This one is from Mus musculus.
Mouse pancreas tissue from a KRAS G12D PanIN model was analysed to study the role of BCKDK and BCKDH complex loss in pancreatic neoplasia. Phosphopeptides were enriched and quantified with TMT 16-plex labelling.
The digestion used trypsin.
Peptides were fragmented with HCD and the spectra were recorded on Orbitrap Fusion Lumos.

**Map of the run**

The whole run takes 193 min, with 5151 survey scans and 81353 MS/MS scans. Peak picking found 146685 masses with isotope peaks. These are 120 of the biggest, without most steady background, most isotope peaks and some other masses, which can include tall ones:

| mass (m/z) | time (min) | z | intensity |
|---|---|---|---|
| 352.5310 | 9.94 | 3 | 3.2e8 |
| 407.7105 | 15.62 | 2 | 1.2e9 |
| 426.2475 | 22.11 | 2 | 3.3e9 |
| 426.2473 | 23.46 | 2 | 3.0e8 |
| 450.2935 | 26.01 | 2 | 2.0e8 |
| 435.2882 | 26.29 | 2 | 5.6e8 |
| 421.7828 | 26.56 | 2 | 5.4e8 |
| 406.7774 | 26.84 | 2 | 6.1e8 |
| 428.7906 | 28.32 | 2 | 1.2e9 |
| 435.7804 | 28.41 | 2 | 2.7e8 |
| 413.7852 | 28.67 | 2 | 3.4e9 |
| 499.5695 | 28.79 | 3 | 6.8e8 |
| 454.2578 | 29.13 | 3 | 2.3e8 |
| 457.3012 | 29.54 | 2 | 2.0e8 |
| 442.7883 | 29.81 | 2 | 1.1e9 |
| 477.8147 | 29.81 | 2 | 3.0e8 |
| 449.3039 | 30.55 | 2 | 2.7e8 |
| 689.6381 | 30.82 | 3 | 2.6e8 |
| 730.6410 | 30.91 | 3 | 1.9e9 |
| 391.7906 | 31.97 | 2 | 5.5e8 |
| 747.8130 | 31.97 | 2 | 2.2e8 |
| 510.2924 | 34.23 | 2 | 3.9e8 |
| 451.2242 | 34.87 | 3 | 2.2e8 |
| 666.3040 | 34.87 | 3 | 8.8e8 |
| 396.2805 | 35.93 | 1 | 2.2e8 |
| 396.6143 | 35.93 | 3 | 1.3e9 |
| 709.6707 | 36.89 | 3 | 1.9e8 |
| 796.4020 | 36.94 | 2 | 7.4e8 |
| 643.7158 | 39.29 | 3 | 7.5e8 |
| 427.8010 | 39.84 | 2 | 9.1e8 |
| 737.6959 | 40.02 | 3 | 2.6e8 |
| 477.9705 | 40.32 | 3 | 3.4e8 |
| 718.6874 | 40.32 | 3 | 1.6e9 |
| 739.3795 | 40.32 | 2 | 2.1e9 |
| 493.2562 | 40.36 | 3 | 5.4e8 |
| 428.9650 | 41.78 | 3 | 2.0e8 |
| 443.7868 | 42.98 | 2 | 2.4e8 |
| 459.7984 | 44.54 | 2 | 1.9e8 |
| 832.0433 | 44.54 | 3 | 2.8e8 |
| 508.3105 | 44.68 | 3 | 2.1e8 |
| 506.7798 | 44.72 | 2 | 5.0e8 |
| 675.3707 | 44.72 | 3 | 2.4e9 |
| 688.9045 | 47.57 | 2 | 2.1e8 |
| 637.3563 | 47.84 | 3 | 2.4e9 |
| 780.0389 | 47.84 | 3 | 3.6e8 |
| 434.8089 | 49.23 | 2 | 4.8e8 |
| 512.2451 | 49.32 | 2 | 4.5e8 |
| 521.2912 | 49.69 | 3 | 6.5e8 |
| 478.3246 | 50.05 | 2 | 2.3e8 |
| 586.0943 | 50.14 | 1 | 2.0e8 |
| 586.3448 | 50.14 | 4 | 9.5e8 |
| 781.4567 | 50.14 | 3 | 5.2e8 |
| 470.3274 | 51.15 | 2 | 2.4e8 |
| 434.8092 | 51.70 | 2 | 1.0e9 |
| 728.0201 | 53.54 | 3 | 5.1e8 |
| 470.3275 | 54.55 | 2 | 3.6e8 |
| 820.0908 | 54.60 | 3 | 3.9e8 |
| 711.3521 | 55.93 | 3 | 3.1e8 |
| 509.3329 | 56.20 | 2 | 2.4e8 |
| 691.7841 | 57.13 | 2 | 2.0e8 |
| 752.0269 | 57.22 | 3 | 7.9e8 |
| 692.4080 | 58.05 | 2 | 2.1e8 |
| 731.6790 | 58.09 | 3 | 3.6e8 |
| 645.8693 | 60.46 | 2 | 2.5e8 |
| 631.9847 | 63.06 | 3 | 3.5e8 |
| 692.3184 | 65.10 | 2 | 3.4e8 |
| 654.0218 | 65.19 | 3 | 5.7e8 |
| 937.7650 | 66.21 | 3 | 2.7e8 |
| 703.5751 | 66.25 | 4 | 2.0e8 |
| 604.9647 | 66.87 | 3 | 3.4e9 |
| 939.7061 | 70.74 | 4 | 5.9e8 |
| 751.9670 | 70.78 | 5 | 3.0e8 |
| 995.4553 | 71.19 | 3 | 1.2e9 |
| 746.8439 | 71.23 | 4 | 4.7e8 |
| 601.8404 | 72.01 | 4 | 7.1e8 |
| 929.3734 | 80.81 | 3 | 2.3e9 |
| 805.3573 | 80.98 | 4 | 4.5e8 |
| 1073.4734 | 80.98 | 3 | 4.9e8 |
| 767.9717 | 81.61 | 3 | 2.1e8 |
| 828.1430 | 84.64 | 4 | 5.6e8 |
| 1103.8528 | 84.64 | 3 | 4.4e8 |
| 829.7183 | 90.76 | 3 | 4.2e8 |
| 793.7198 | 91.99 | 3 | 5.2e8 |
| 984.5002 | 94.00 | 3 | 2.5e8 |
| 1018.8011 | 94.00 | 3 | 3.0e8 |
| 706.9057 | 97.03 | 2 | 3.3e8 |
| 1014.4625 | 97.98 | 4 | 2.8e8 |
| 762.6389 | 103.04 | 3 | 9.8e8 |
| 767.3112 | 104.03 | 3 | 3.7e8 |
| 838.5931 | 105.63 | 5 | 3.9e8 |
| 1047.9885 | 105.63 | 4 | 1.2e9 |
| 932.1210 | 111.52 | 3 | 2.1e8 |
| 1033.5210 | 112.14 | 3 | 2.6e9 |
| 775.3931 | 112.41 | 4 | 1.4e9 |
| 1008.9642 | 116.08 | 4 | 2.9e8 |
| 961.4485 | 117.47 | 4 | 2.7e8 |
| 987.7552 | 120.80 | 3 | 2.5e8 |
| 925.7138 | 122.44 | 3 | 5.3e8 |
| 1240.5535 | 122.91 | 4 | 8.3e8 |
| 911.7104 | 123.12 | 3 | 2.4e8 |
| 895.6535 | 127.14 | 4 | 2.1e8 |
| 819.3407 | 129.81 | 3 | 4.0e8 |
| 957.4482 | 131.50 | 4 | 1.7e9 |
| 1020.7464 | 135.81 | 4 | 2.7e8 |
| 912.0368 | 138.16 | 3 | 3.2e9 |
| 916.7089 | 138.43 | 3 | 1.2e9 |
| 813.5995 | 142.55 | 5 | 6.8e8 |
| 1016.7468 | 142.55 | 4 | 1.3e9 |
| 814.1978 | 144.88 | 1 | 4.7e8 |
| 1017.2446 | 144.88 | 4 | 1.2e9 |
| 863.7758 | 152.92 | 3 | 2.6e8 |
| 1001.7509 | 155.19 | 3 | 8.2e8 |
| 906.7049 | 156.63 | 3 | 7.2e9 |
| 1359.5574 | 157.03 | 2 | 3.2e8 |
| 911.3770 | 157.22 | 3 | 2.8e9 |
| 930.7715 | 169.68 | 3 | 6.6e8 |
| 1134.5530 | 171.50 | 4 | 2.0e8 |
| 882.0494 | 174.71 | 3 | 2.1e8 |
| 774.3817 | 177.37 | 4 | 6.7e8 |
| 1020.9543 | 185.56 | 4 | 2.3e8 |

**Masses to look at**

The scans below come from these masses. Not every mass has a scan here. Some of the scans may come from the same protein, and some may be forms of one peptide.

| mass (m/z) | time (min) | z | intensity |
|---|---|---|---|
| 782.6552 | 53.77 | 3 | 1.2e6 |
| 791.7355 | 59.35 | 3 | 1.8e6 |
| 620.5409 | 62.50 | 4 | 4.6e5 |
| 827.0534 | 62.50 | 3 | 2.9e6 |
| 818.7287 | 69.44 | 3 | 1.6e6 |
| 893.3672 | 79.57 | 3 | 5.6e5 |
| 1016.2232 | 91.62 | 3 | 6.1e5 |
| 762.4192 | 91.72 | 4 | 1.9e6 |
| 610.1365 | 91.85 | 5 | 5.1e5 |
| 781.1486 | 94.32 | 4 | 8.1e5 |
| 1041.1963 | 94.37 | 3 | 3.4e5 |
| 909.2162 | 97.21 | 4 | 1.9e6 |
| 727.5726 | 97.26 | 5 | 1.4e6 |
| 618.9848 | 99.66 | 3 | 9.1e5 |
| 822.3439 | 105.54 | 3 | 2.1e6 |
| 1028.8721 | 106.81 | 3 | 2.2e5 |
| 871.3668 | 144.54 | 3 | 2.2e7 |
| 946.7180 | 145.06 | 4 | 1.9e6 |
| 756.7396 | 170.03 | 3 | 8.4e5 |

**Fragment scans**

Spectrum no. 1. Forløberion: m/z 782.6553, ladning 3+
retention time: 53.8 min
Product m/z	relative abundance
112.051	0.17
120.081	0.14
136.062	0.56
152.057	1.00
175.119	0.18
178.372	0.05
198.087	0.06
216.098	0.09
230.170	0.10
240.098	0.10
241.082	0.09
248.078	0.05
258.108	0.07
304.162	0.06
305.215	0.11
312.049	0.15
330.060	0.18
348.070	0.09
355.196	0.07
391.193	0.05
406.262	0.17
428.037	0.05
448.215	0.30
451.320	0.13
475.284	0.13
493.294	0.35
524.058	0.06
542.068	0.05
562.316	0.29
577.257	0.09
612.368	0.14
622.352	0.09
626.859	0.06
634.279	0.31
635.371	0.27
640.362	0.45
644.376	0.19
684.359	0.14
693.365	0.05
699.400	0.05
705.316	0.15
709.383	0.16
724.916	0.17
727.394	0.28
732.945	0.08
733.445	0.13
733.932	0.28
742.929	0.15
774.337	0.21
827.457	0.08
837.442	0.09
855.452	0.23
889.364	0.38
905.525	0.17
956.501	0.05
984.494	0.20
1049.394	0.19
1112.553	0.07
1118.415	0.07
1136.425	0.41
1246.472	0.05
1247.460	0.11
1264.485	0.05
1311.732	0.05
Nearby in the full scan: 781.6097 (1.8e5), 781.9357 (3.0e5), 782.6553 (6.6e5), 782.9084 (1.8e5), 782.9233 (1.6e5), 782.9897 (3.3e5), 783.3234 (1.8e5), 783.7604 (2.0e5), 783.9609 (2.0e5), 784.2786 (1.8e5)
Ion assignments:
mz,ion
120.081,immonium F
175.119,y1
216.098,y4-NH3++
240.098,internal QE-H2O
258.108,internal QE
304.162,y2
305.215,tag ion
391.193,y3
406.262,b1
448.215,y4
475.284,b2-H2O
493.294,b2
577.257,y5
612.368,a3
622.352,b3-H2O
634.279,y6
640.362,b3
699.400,a4
705.316,y7
709.383,b4-H2O
727.394,b4
774.337,y8-H3PO4
827.457,a5
837.442,b5-H2O
855.452,b5
889.364,y9-H3PO4
956.501,a6
984.494,b6
1049.394,y10-H3PO4
1112.553,b7
1136.425,y11-H3PO4
1264.485,y12-H3PO4
Rank 1: (+304.21)-TSFSQEQSC(+57.02)DS(+79.97)AGEGSER (0.99)
From: Rho GTPase-activating protein 12 (Arhgap12, Q8C0D4)

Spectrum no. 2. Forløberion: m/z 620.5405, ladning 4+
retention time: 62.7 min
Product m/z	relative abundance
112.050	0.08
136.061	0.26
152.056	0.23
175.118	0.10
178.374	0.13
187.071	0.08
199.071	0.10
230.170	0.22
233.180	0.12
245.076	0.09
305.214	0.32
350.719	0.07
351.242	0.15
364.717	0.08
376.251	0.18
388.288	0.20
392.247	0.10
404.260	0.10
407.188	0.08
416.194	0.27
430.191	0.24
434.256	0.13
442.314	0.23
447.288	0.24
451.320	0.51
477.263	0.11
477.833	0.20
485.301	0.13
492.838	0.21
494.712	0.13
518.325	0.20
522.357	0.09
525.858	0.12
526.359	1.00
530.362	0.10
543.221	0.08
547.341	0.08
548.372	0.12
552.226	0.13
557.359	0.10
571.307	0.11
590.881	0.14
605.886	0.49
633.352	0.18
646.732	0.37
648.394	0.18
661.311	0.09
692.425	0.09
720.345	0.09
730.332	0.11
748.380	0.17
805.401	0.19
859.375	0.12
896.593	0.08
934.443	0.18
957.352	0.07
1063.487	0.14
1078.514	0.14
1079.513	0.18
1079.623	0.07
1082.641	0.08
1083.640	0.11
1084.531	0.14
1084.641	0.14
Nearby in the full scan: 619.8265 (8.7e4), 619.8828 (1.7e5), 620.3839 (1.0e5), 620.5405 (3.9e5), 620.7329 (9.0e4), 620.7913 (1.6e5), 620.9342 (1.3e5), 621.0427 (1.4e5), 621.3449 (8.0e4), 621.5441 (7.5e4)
Ion assignments:
mz,ion
305.214,tag ion
351.242,y4+++
442.314,y2++
451.320,y1
477.263,b2
477.833,y3++
526.359,y4++
590.881,y5++
648.394,y6++
661.311,b4-H3PO4
957.352,b6-H3PO4
Rank 1: (+304.21)-GDS(+79.97)DS(+79.97)EEDEPAK(+304.21)K(+304.21) (0.99)
From: Papillary Renal Cell carcinoma (Translocation-associated) (Prcc, Q9EQC8)

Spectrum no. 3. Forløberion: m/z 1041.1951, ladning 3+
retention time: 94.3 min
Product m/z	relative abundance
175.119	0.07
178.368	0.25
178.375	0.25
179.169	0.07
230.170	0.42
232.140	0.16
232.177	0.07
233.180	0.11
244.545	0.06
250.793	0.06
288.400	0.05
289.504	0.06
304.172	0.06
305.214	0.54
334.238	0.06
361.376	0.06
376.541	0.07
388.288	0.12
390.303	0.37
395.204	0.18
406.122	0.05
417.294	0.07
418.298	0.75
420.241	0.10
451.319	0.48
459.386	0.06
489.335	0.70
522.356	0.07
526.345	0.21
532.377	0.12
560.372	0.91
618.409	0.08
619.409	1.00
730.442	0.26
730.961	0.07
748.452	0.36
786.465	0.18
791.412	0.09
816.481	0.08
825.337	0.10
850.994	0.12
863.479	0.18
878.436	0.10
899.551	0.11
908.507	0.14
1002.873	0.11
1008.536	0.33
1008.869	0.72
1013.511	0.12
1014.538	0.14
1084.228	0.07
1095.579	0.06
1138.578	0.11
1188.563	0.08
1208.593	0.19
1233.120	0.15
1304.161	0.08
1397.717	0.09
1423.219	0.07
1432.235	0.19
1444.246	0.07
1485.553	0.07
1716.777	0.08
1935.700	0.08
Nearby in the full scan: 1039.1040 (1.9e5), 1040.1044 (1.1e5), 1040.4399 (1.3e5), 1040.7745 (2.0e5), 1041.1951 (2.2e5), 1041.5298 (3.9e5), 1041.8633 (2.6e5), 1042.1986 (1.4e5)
Ion assignments:
mz,ion
305.214,tag ion
390.303,a1
418.298,b1
451.319,y1
489.335,b2
522.356,y2
532.377,a3
560.372,b3
619.409,y3
730.442,y4-H2O
748.452,y4
786.465,b5
816.481,b10++
850.994,b11-H3PO4++
863.479,y5
899.551,b6
908.507,b12-H3PO4++
1008.536,prec-H3PO4+++
1008.869,prec-H3PO4+++ iso1
1138.578,b16-H3PO4++
1208.593,y8
Rank 1: (+304.21)-IAAPELQK(+304.21)GDS(+79.97)DSEEDEPAK(+304.21) (0.99)
From: Papillary Renal Cell carcinoma (Translocation-associated) (Prcc, Q9EQC8)

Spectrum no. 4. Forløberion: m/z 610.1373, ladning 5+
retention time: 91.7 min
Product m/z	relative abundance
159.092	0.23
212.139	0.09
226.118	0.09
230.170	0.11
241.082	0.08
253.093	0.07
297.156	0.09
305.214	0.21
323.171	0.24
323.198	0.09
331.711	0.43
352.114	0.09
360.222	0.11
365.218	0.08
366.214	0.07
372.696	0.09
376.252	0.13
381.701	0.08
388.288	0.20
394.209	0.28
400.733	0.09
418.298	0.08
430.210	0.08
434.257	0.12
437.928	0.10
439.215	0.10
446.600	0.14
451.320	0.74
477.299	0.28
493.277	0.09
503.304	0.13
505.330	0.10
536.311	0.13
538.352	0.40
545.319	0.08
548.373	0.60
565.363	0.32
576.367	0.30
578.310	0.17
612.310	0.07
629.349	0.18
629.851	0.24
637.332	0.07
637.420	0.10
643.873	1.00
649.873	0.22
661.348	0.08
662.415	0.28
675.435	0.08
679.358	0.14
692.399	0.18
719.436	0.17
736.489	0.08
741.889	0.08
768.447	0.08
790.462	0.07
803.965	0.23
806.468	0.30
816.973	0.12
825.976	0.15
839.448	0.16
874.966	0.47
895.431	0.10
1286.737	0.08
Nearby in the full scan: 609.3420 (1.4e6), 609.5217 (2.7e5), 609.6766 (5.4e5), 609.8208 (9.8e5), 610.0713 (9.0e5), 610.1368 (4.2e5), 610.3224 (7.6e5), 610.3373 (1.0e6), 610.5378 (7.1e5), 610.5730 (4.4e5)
Ion assignments:
mz,ion
226.118,internal PQ
297.156,internal PQA
305.214,tag ion
323.171,internal PPQ
323.198,y3-NH3++
331.711,y3++
360.222,y4++
365.218,internal PPVA
394.209,internal APPQ
418.298,b1
451.320,y1
493.277,internal PPQAV
503.304,b7++
505.330,b2
548.373,a3
565.363,y2
576.367,b3
643.873,b10-H3PO4++
649.873,y10++
662.415,y3
675.435,b4
692.399,b11-H3PO4++
719.436,y4
790.462,b13-H3PO4++
806.468,y5
825.976,b14-H3PO4++
839.448,b13++
874.966,b14++
1286.737,b10-H3PO4
Rank 1: (+304.21)-LSAVSSRPTT(+79.97)PPVAPPQAVSGPNK(+304.21) (0.70) or (+304.21)-LSAVSSRPT(+79.97)TPPVAPPQAVSGPNK(+304.21) (0.15) or (+304.21)-LSAVS(+79.97)SRPTTPPVAPPQAVSGPNK(+304.21) (0.10) or (+304.21)-LSAVSS(+79.97)RPTTPPVAPPQAVSGPNK(+304.21) (0.05)
Too few site-determining ions to place the modification firmly.
From: Transcription initiation factor TFIID subunit 9B (Taf9b, Q6NZA9)

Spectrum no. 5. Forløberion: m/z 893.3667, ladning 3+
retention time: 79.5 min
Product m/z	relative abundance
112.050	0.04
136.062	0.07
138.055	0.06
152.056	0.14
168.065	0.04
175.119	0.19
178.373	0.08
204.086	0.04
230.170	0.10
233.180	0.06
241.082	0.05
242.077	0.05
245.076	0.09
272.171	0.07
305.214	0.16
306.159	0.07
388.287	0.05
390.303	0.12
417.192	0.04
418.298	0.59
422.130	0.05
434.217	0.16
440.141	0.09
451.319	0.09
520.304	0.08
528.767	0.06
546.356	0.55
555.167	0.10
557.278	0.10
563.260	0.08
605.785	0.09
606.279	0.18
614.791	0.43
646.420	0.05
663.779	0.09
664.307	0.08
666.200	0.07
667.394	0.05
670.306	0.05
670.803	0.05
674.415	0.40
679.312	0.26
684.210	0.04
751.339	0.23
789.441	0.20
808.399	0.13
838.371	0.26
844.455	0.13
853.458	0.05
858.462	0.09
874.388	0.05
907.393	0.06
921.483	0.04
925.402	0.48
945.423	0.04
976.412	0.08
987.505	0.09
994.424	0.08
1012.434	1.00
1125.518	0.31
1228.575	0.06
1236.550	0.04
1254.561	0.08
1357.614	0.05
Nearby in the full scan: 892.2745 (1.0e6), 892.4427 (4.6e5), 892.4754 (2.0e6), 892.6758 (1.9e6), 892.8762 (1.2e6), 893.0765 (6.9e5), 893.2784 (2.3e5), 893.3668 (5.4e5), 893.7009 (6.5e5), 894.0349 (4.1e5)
Ion assignments:
mz,ion
175.119,y1
245.076,internal DE
305.214,tag ion
306.159,y2
390.303,a1
417.192,y3-NH3
418.298,b1
434.217,y3
546.356,b2
563.260,y4
646.420,a3
664.307,y5
674.415,b3
751.339,y6
789.441,b4
838.371,y7
858.462,b5-H3PO4
907.393,y8-H2O
925.402,y8
987.505,b6-H3PO4
994.424,y9-H2O
1012.434,y9
1125.518,y10
1236.550,y11-H2O
1254.561,y11
Rank 1: (+304.21)-IQQDS(+79.97)ES(+79.97)GDELSSSSTEQMR (0.99)
From: Rho GTPase-activating protein 12 (Arhgap12, Q8C0D4)

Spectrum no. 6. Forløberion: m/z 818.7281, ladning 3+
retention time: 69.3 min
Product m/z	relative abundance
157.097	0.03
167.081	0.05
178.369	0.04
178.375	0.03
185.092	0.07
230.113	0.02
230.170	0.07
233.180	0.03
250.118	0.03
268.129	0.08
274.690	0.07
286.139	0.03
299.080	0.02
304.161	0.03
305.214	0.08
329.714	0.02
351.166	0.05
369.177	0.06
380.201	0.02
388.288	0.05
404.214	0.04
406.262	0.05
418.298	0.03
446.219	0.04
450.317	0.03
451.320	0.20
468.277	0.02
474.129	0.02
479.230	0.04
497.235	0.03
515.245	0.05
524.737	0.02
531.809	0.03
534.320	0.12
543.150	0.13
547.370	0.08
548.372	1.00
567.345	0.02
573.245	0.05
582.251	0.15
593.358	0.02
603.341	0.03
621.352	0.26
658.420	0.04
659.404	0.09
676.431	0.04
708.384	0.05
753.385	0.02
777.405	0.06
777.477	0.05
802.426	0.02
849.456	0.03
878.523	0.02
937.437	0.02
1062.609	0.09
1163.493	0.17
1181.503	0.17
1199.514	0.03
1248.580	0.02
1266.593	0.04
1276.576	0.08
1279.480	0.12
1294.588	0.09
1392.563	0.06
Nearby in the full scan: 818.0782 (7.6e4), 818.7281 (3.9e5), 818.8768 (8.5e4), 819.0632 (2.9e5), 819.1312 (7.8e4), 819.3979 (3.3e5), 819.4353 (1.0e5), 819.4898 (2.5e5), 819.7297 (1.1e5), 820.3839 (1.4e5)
Ion assignments:
mz,ion
157.097,internal PS-CO
167.081,internal PS-H2O
185.092,internal PS
230.113,internal TQ
268.129,internal PST-H2O
274.690,y2++
286.139,internal PST
305.214,tag ion
406.262,b1
451.320,y1
515.245,internal PSTTQ
531.809,y7++
534.320,b2
548.372,y2
593.358,a3
603.341,b3-H2O
621.352,b3
658.420,y3-H2O
659.404,y3-NH3
676.431,y3
708.384,b4
777.405,b5-H3PO4
777.477,y4
878.523,y5
937.437,b6-H3PO4
1062.609,y7
1181.503,b8-H3PO4
1279.480,b8
1294.588,b9-H3PO4
1392.563,b9
Rank 1: (+304.21)-TQSSS(+79.97)C(+57.02)EDLPSTTQPK(+304.21) (0.95)
From: Isoform 3 of Peripheral plasma membrane protein CASK (Cask, O70589-3)

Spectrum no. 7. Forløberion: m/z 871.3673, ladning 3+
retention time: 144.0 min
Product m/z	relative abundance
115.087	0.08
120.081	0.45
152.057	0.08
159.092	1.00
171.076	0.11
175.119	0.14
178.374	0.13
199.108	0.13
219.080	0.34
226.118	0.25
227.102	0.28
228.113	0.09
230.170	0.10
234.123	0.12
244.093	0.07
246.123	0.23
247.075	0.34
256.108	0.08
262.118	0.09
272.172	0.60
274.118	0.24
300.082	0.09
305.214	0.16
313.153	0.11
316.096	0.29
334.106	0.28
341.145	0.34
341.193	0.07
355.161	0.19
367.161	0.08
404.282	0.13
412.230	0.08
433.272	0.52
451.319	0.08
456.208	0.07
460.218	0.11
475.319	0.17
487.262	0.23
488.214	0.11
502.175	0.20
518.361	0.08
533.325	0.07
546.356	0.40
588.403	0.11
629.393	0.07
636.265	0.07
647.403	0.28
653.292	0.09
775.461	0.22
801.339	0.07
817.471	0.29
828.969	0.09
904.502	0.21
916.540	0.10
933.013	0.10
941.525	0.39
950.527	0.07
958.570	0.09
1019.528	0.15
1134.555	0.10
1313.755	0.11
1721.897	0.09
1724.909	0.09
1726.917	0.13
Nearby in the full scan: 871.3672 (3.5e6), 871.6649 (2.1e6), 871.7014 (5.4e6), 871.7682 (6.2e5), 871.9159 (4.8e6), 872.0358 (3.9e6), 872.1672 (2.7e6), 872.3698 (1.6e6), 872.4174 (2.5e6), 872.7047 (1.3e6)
Ion assignments:
mz,ion
120.081,immonium F
305.214,tag ion
313.153,y2
341.145,internal PEN
433.272,b1
488.214,internal PENF
518.361,a2
546.356,b2
629.393,b3-H2O
636.265,y5-NH3
647.403,b3
653.292,y5
775.461,b4
904.502,b5
1019.528,b6
1134.555,b7
Rank 1: (+304.21)-QITQEDDDS(+79.97)DEEVAPENFF (0.99)
From: Papillary Renal Cell carcinoma (Translocation-associated) (Prcc, Q9EQC8)

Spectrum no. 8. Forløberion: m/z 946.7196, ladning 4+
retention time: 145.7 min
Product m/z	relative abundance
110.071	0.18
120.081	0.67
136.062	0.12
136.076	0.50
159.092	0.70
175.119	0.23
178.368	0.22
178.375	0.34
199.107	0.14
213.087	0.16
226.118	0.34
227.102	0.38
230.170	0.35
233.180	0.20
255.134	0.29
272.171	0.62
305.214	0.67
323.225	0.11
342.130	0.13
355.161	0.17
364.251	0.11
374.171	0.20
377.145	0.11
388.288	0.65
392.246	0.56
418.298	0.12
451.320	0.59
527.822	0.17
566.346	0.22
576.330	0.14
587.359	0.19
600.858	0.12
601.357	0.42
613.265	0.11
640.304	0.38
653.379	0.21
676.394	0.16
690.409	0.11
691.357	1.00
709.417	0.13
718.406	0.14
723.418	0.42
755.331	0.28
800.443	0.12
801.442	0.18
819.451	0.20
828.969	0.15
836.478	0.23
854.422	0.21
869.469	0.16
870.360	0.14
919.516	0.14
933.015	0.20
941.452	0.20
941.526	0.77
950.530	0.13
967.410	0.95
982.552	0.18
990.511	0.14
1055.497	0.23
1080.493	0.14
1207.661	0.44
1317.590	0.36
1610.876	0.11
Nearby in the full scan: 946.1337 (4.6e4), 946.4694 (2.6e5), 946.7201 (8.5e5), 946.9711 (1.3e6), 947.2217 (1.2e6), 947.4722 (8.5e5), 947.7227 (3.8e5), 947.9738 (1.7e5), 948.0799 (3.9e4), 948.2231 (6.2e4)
Ion assignments:
mz,ion
120.081,immonium F
136.076,immonium Y
305.214,tag ion
342.130,internal DPE
364.251,a1
374.171,internal PEF
377.145,internal NFD
392.246,b1
451.320,y1
566.346,y2
576.330,b3
653.379,y3
676.394,internal NEK(+304.21)
691.357,b4
800.443,y4
854.422,b5
869.469,y9++
941.452,b6
982.552,y6-H3PO4
1055.497,b7
1207.661,y8-H3PO4
1317.590,b9
Rank 1: (+304.21)-SPSDYSNFDPEFLNEK(+304.21)PQLS(+79.97)FSDK(+304.21) (0.99)
From: Protein kinase C delta type (Prkcd, P28867)

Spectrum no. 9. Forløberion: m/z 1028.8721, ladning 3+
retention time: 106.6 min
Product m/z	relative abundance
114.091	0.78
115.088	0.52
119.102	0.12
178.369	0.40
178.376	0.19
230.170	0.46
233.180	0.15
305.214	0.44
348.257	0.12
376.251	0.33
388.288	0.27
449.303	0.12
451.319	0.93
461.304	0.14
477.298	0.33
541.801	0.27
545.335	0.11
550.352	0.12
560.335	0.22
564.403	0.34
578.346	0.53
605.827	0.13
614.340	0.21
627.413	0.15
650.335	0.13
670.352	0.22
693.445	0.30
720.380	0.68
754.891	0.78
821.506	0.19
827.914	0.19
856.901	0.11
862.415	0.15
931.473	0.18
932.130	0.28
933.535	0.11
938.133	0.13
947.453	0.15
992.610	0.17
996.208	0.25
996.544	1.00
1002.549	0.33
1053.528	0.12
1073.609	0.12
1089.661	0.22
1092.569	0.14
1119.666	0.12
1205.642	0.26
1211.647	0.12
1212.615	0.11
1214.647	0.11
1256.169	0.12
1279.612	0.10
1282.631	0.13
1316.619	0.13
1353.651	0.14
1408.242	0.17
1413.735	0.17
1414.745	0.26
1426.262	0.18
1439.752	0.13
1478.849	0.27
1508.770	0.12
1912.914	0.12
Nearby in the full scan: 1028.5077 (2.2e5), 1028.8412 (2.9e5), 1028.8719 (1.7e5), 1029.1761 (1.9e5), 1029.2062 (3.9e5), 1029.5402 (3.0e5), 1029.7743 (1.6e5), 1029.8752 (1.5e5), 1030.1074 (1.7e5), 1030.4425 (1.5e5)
Ion assignments:
mz,ion
305.214,tag ion
348.257,a1
376.251,b1
449.303,a2
451.319,y1
477.298,b2
550.352,a3
560.335,y7++
564.403,y2
578.346,b3
605.827,b9-NH3++
614.340,b9++
650.335,internal PPNQGR
693.445,y3
720.380,b11++
754.891,b12-H3PO4++
821.506,y4
996.208,prec-H3PO4+++
996.544,b7-H2O
1119.666,y7
1439.752,b11
1478.849,y10
1508.770,b12-H3PO4
Rank 1: (+304.21)-ATTPPNQGRPDS(+79.97)PVYANLQELK(+304.21) (0.99)
From: Rho GTPase-activating protein 12 (Arhgap12, Q8C0D4)

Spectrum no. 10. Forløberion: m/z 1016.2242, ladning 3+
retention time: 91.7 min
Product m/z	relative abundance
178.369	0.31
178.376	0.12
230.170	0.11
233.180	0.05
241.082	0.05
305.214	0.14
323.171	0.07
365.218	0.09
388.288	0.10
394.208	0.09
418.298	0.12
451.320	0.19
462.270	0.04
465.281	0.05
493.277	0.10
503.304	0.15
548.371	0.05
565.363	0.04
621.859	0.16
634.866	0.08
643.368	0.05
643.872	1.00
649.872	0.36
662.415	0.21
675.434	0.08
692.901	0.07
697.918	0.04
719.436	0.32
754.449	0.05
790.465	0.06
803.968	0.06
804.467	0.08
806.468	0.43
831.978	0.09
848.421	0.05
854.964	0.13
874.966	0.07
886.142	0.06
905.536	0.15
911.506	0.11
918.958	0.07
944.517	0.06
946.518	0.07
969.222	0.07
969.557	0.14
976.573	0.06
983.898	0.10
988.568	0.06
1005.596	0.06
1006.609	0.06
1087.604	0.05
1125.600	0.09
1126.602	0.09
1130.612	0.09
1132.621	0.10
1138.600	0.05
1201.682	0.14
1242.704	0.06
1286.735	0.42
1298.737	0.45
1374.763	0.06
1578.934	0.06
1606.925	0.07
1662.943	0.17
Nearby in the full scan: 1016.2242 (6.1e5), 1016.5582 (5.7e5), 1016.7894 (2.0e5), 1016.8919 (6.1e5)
Ion assignments:
mz,ion
305.214,tag ion
323.171,internal PPQ
365.218,internal PPVA
394.208,internal APPQ
418.298,b1
451.320,y1
462.270,internal PPVAP
493.277,internal PPQAV
503.304,b7++
548.371,a3
565.363,y2
643.872,b10-H3PO4++
649.872,y10++
662.415,y3
675.434,b4
719.436,y4
790.465,b13-H3PO4++
806.468,y5
831.978,y14++
874.966,b14++
905.536,y6
976.573,y7
988.568,b7-NH3
1005.596,b7
1087.604,y8-NH3
1201.682,y9
1286.735,b10-H3PO4
1298.737,y10
1662.943,y14
Rank 1: (+304.21)-LSAVSSRPTT(+79.97)PPVAPPQAVSGPNK(+304.21) (0.90) or (+304.21)-LSAVSSRPT(+79.97)TPPVAPPQAVSGPNK(+304.21) (0.10)
Too few site-determining ions to place the modification firmly.
From: Transcription initiation factor TFIID subunit 9B (Taf9b, Q6NZA9)

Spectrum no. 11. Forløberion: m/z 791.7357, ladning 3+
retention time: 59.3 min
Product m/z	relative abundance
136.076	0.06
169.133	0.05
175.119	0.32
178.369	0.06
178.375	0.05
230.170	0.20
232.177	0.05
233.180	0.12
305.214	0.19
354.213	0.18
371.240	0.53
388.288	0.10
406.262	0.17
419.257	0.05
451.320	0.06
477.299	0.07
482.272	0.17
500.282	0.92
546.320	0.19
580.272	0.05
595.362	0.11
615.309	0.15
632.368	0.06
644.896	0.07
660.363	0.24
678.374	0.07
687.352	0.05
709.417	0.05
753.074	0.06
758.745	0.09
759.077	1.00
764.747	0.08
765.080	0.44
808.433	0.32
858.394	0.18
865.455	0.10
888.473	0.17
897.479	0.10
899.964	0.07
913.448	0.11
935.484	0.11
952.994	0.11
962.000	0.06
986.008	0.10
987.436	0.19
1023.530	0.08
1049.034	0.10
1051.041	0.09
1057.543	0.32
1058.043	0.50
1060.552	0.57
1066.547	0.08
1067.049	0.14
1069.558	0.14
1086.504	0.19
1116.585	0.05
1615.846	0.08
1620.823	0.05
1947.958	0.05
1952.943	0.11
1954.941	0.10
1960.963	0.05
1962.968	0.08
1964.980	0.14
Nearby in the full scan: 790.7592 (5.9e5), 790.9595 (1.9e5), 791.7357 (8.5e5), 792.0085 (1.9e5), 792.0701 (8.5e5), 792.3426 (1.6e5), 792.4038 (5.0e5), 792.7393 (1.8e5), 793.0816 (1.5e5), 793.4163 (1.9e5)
Ion assignments:
mz,ion
175.119,y1
305.214,tag ion
354.213,y3-NH3
371.240,y3
406.262,b1
477.299,b2
482.272,y4-H2O
500.282,y4
546.320,b3-H3PO4
595.362,b6-H3PO4++
615.309,y5
644.896,b7-H3PO4++
660.363,b4-H3PO4
709.417,b8-H3PO4++
759.077,prec-H3PO4+++
808.433,y11++
858.394,y7
865.455,y12++
888.473,b11-H3PO4++
899.964,y13-H3PO4++
935.484,y14-H3PO4++
952.994,b12-H3PO4++
987.436,y8
1086.504,y9
1615.846,y11
Rank 1: (+304.21)-TAS(+79.97)NPK(+304.21)VENEDEPVR (0.99)
From: Isoform 2 of Phosphatidylinositol 4-kinase beta (Pi4kb, Q8BKC8-2)

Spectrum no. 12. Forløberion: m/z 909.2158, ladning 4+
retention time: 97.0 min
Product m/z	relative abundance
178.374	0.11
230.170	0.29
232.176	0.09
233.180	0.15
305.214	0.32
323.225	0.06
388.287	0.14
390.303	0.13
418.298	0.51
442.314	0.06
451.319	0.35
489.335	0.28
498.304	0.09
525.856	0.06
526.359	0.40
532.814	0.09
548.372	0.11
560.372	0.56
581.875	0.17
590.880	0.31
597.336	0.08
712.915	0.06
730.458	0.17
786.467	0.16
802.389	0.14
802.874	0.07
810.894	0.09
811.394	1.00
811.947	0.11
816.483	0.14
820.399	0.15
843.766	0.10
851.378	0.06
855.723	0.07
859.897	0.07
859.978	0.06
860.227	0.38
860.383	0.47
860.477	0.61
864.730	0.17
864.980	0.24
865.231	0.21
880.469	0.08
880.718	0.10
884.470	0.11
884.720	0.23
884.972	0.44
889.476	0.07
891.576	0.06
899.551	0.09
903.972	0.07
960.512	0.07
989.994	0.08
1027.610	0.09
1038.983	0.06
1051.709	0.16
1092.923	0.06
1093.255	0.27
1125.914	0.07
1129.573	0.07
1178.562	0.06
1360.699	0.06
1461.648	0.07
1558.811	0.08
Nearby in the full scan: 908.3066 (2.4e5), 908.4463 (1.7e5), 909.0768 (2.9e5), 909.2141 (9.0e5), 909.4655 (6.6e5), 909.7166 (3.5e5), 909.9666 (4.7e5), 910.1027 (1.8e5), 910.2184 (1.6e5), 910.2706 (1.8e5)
Relative to scan 3, the neutral mass is about 512.27 Da heavier. Shared peaks include that scan's b1, b2, b3, b5, b6, b10++ and y1.
Ion assignments:
mz,ion
305.214,tag ion
390.303,a1
418.298,b1
442.314,y2++
451.319,y1
489.335,b2
526.359,y4++
560.372,b3
581.875,y5-H2O++
590.880,y5++
712.915,y7++
730.458,b8++
786.467,b5
811.947,y9-H3PO4++
816.483,b10++
884.720,prec-H3PO4++++
884.972,prec-H3PO4++++ iso1
899.551,b6
1027.610,b7
1038.983,y13-H3PO4++
1051.709,y4
1178.562,b16-H3PO4++
Rank 1: (+304.21)-IAAPELQK(+304.21)GDS(+79.97)DS(+79.97)EEDEPAK(+304.21)K(+304.21) (0.99)
From: Papillary Renal Cell carcinoma (Translocation-associated) (Prcc, Q9EQC8)

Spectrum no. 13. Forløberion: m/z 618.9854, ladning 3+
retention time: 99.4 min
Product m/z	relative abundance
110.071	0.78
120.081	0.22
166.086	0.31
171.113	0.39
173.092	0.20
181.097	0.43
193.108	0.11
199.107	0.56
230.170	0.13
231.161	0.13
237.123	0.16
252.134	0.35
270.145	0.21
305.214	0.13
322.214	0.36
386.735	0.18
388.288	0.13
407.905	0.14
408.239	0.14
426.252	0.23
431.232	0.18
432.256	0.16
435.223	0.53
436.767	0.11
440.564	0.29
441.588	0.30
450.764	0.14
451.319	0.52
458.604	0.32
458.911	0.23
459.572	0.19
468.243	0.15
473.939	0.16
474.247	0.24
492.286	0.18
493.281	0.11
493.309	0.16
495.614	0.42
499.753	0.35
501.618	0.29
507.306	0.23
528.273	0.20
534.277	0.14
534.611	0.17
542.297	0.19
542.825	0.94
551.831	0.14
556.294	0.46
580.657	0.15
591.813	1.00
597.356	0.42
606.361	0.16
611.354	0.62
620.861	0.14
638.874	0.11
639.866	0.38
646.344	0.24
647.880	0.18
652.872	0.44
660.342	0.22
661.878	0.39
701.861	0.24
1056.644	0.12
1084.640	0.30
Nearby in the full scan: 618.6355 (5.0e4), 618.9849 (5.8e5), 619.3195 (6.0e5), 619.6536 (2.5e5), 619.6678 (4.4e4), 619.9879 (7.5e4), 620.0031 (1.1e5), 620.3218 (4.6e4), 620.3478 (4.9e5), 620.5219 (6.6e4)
Ion assignments:
mz,ion
110.071,immonium H
120.081,immonium F
166.086,y1
171.113,internal TP-CO
173.092,internal TA
181.097,internal TP-H2O
199.107,internal TP
231.161,b1++
237.123,y2
252.134,internal PTA-H2O
270.145,internal PTA
305.214,tag ion
322.214,b3-H3PO4++
386.735,b4-H3PO4++
435.223,y4
450.764,b5-H3PO4++
499.753,b5++
507.306,b6-H3PO4++
542.825,b7-H3PO4++
556.294,b6++
591.813,b7++
611.354,b8-H3PO4++
660.342,b8++
661.878,b9-H3PO4++
701.861,b9-H2O++
1084.640,b7-H3PO4
Rank 1: (+304.21)-RLS(+79.97)EQLAHTPTAF (0.99)
From: Isoform 2 of Phosphatidylinositol 4-kinase beta (Pi4kb, Q8BKC8-2) (or a close relative)

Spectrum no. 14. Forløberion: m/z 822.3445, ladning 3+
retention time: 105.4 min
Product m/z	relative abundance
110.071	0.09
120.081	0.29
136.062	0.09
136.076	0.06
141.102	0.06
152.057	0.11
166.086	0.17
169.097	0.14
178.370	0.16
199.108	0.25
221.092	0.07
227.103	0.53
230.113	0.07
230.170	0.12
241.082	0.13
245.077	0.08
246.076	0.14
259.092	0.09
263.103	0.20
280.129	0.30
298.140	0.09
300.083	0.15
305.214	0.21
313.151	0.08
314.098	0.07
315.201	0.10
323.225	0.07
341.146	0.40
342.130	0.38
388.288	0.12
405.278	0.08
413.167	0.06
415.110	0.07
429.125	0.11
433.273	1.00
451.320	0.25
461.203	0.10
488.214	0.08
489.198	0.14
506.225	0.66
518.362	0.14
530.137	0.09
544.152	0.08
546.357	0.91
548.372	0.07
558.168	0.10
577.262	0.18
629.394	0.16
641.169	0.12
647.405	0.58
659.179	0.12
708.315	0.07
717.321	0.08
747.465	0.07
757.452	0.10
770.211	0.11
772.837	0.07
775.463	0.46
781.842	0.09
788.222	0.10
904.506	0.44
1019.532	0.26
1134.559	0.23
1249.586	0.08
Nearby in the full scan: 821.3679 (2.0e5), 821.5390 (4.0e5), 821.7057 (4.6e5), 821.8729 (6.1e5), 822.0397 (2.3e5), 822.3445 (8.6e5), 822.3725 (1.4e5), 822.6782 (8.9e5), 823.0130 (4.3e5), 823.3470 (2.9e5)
Compared with scan 7, the neutral mass is about 147.07 Da lighter. Shared peaks include that scan's b1, b2, b3, b4, b5, b6 and b7. Moved by the same mass: that scan's y2 to 166.086 (y1 here), y5 to 506.225 (y4 here).
Ion assignments:
mz,ion
120.081,immonium F
141.102,internal AP-CO
166.086,y1
169.097,internal AP
199.108,internal PE-CO
227.103,internal PE
230.113,internal TQ
241.082,internal EE-H2O
245.077,internal ED
259.092,internal EE
263.103,y2-NH3
280.129,y2
298.140,internal APE
305.214,tag ion
341.146,internal PEN
405.278,a1
433.273,b1
488.214,y4-H2O
489.198,y4-NH3
506.225,y4
518.362,a2
546.357,b2
577.262,y5
629.394,b3-H2O
647.405,b3
747.465,a4
757.452,b4-H2O
775.463,b4
904.506,b5
1019.532,b6
1134.559,b7
1249.586,b8
Rank 1: (+304.21)-QITQEDDDS(+79.97)DEEVAPENF (0.99)
From: Papillary Renal Cell carcinoma (Translocation-associated) (Prcc, Q9EQC8)

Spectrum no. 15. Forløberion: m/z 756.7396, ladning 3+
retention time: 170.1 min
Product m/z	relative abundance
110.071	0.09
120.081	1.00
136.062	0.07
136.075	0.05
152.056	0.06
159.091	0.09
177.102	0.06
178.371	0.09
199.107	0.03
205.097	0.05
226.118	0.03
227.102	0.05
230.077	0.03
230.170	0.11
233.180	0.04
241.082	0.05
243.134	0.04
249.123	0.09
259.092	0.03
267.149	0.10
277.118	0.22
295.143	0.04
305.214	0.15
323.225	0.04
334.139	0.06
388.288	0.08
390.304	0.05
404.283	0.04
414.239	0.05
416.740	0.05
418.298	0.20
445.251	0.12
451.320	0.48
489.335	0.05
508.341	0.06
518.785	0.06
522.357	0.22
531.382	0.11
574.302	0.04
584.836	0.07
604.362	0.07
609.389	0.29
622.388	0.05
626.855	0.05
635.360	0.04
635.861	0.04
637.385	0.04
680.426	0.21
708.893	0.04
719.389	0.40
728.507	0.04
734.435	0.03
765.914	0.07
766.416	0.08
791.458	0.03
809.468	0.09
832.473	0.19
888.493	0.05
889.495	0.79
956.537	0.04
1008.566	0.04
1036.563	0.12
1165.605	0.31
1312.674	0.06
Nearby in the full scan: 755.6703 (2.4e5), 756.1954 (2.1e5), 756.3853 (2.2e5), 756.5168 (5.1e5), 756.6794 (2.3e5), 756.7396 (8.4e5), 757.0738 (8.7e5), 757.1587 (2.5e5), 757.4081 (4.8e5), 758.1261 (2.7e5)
Ion assignments:
mz,ion
120.081,immonium F
177.102,internal GF-CO
205.097,internal GF
249.123,internal FE-CO
267.149,internal FF-CO
277.118,internal FE
295.143,internal FF
305.214,tag ion
334.139,internal GFE
390.304,a1
418.298,b1
451.320,y1
489.335,b2
522.357,y2
604.362,b3
609.389,y3
680.426,y4
719.389,b4
766.416,y11-H2O++
791.458,y5-H2O
809.468,y5
832.473,b5
889.495,b6
956.537,y6
1008.566,a7
1036.563,b7
1165.605,b8
1312.674,b9
Rank 1: (+304.21)-LADDLGFEFFEASAK(+304.21) (0.99)
From: Ras-related protein Rab-3D (Rab3d, P35276)

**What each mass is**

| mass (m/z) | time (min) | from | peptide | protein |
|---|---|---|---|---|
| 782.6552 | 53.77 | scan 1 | (+304.21)-TSFSQEQSC(+57.02)DS(+79.97)AGEGSER | Arhgap12 |
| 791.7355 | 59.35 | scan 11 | (+304.21)-TAS(+79.97)NPK(+304.21)VENEDEPVR | Pi4kb |
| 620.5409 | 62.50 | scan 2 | (+304.21)-GDS(+79.97)DS(+79.97)EEDEPAK(+304.21)K(+304.21) | Prcc |
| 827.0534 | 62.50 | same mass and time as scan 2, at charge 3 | (+304.21)-GDS(+79.97)DS(+79.97)EEDEPAK(+304.21)K(+304.21) | Prcc |
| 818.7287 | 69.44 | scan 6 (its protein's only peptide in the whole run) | (+304.21)-TQSSS(+79.97)C(+57.02)EDLPSTTQPK(+304.21) | Cask (rests on one peptide) |
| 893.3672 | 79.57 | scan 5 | (+304.21)-IQQDS(+79.97)ES(+79.97)GDELSSSSTEQMR | Arhgap12 |
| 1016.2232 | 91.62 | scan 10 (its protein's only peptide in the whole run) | (+304.21)-LSAVSSRPTT(+79.97)PPVAPPQAVSGPNK(+304.21) (site uncertain) | Taf9b (rests on one peptide) |
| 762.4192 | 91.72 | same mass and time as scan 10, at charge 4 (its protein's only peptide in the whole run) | (+304.21)-LSAVSSRPTT(+79.97)PPVAPPQAVSGPNK(+304.21) (site uncertain) | Taf9b (rests on one peptide) |
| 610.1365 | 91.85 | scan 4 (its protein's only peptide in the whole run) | (+304.21)-LSAVSSRPTT(+79.97)PPVAPPQAVSGPNK(+304.21) (site uncertain) | Taf9b (rests on one peptide) |
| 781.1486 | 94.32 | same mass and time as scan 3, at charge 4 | (+304.21)-IAAPELQK(+304.21)GDS(+79.97)DSEEDEPAK(+304.21) | Prcc |
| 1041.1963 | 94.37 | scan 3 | (+304.21)-IAAPELQK(+304.21)GDS(+79.97)DSEEDEPAK(+304.21) | Prcc |
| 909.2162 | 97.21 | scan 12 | (+304.21)-IAAPELQK(+304.21)GDS(+79.97)DS(+79.97)EEDEPAK(+304.21)K(+304.21) | Prcc |
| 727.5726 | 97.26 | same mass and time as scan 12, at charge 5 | (+304.21)-IAAPELQK(+304.21)GDS(+79.97)DS(+79.97)EEDEPAK(+304.21)K(+304.21) | Prcc |
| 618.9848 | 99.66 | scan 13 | (+304.21)-RLS(+79.97)EQLAHTPTAF | Pi4kb (or a close relative) |
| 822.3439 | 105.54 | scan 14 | (+304.21)-QITQEDDDS(+79.97)DEEVAPENF | Prcc |
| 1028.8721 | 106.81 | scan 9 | (+304.21)-ATTPPNQGRPDS(+79.97)PVYANLQELK(+304.21) | Arhgap12 |
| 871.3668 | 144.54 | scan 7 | (+304.21)-QITQEDDDS(+79.97)DEEVAPENFF | Prcc |
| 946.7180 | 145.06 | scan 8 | (+304.21)-SPSDYSNFDPEFLNEK(+304.21)PQLS(+79.97)FSDK(+304.21) | Prkcd |
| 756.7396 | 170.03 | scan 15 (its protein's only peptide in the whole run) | (+304.21)-LADDLGFEFFEASAK(+304.21) | Rab3d (rests on one peptide) |

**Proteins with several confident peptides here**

- Scans 1, 5 and 9: 3 peptides of Rho GTPase-activating protein 12 (Arhgap12, Q8C0D4). These scans cover residues 189-248 of its 838 residues.
- Scans 2, 3, 7, 12 and 14: 5 peptides of Papillary Renal Cell carcinoma (Translocation-associated) (Prcc, Q9EQC8). These scans cover residues 147-167 and 259-277 of its 491 residues.
- Scans 11 and 13: 2 peptides of Isoform 2 of Phosphatidylinositol 4-kinase beta (Pi4kb, Q8BKC8-2). These scans cover residues 292-306 and 494-506 of its 801 residues. 1 of the peptides could also come from a close relative.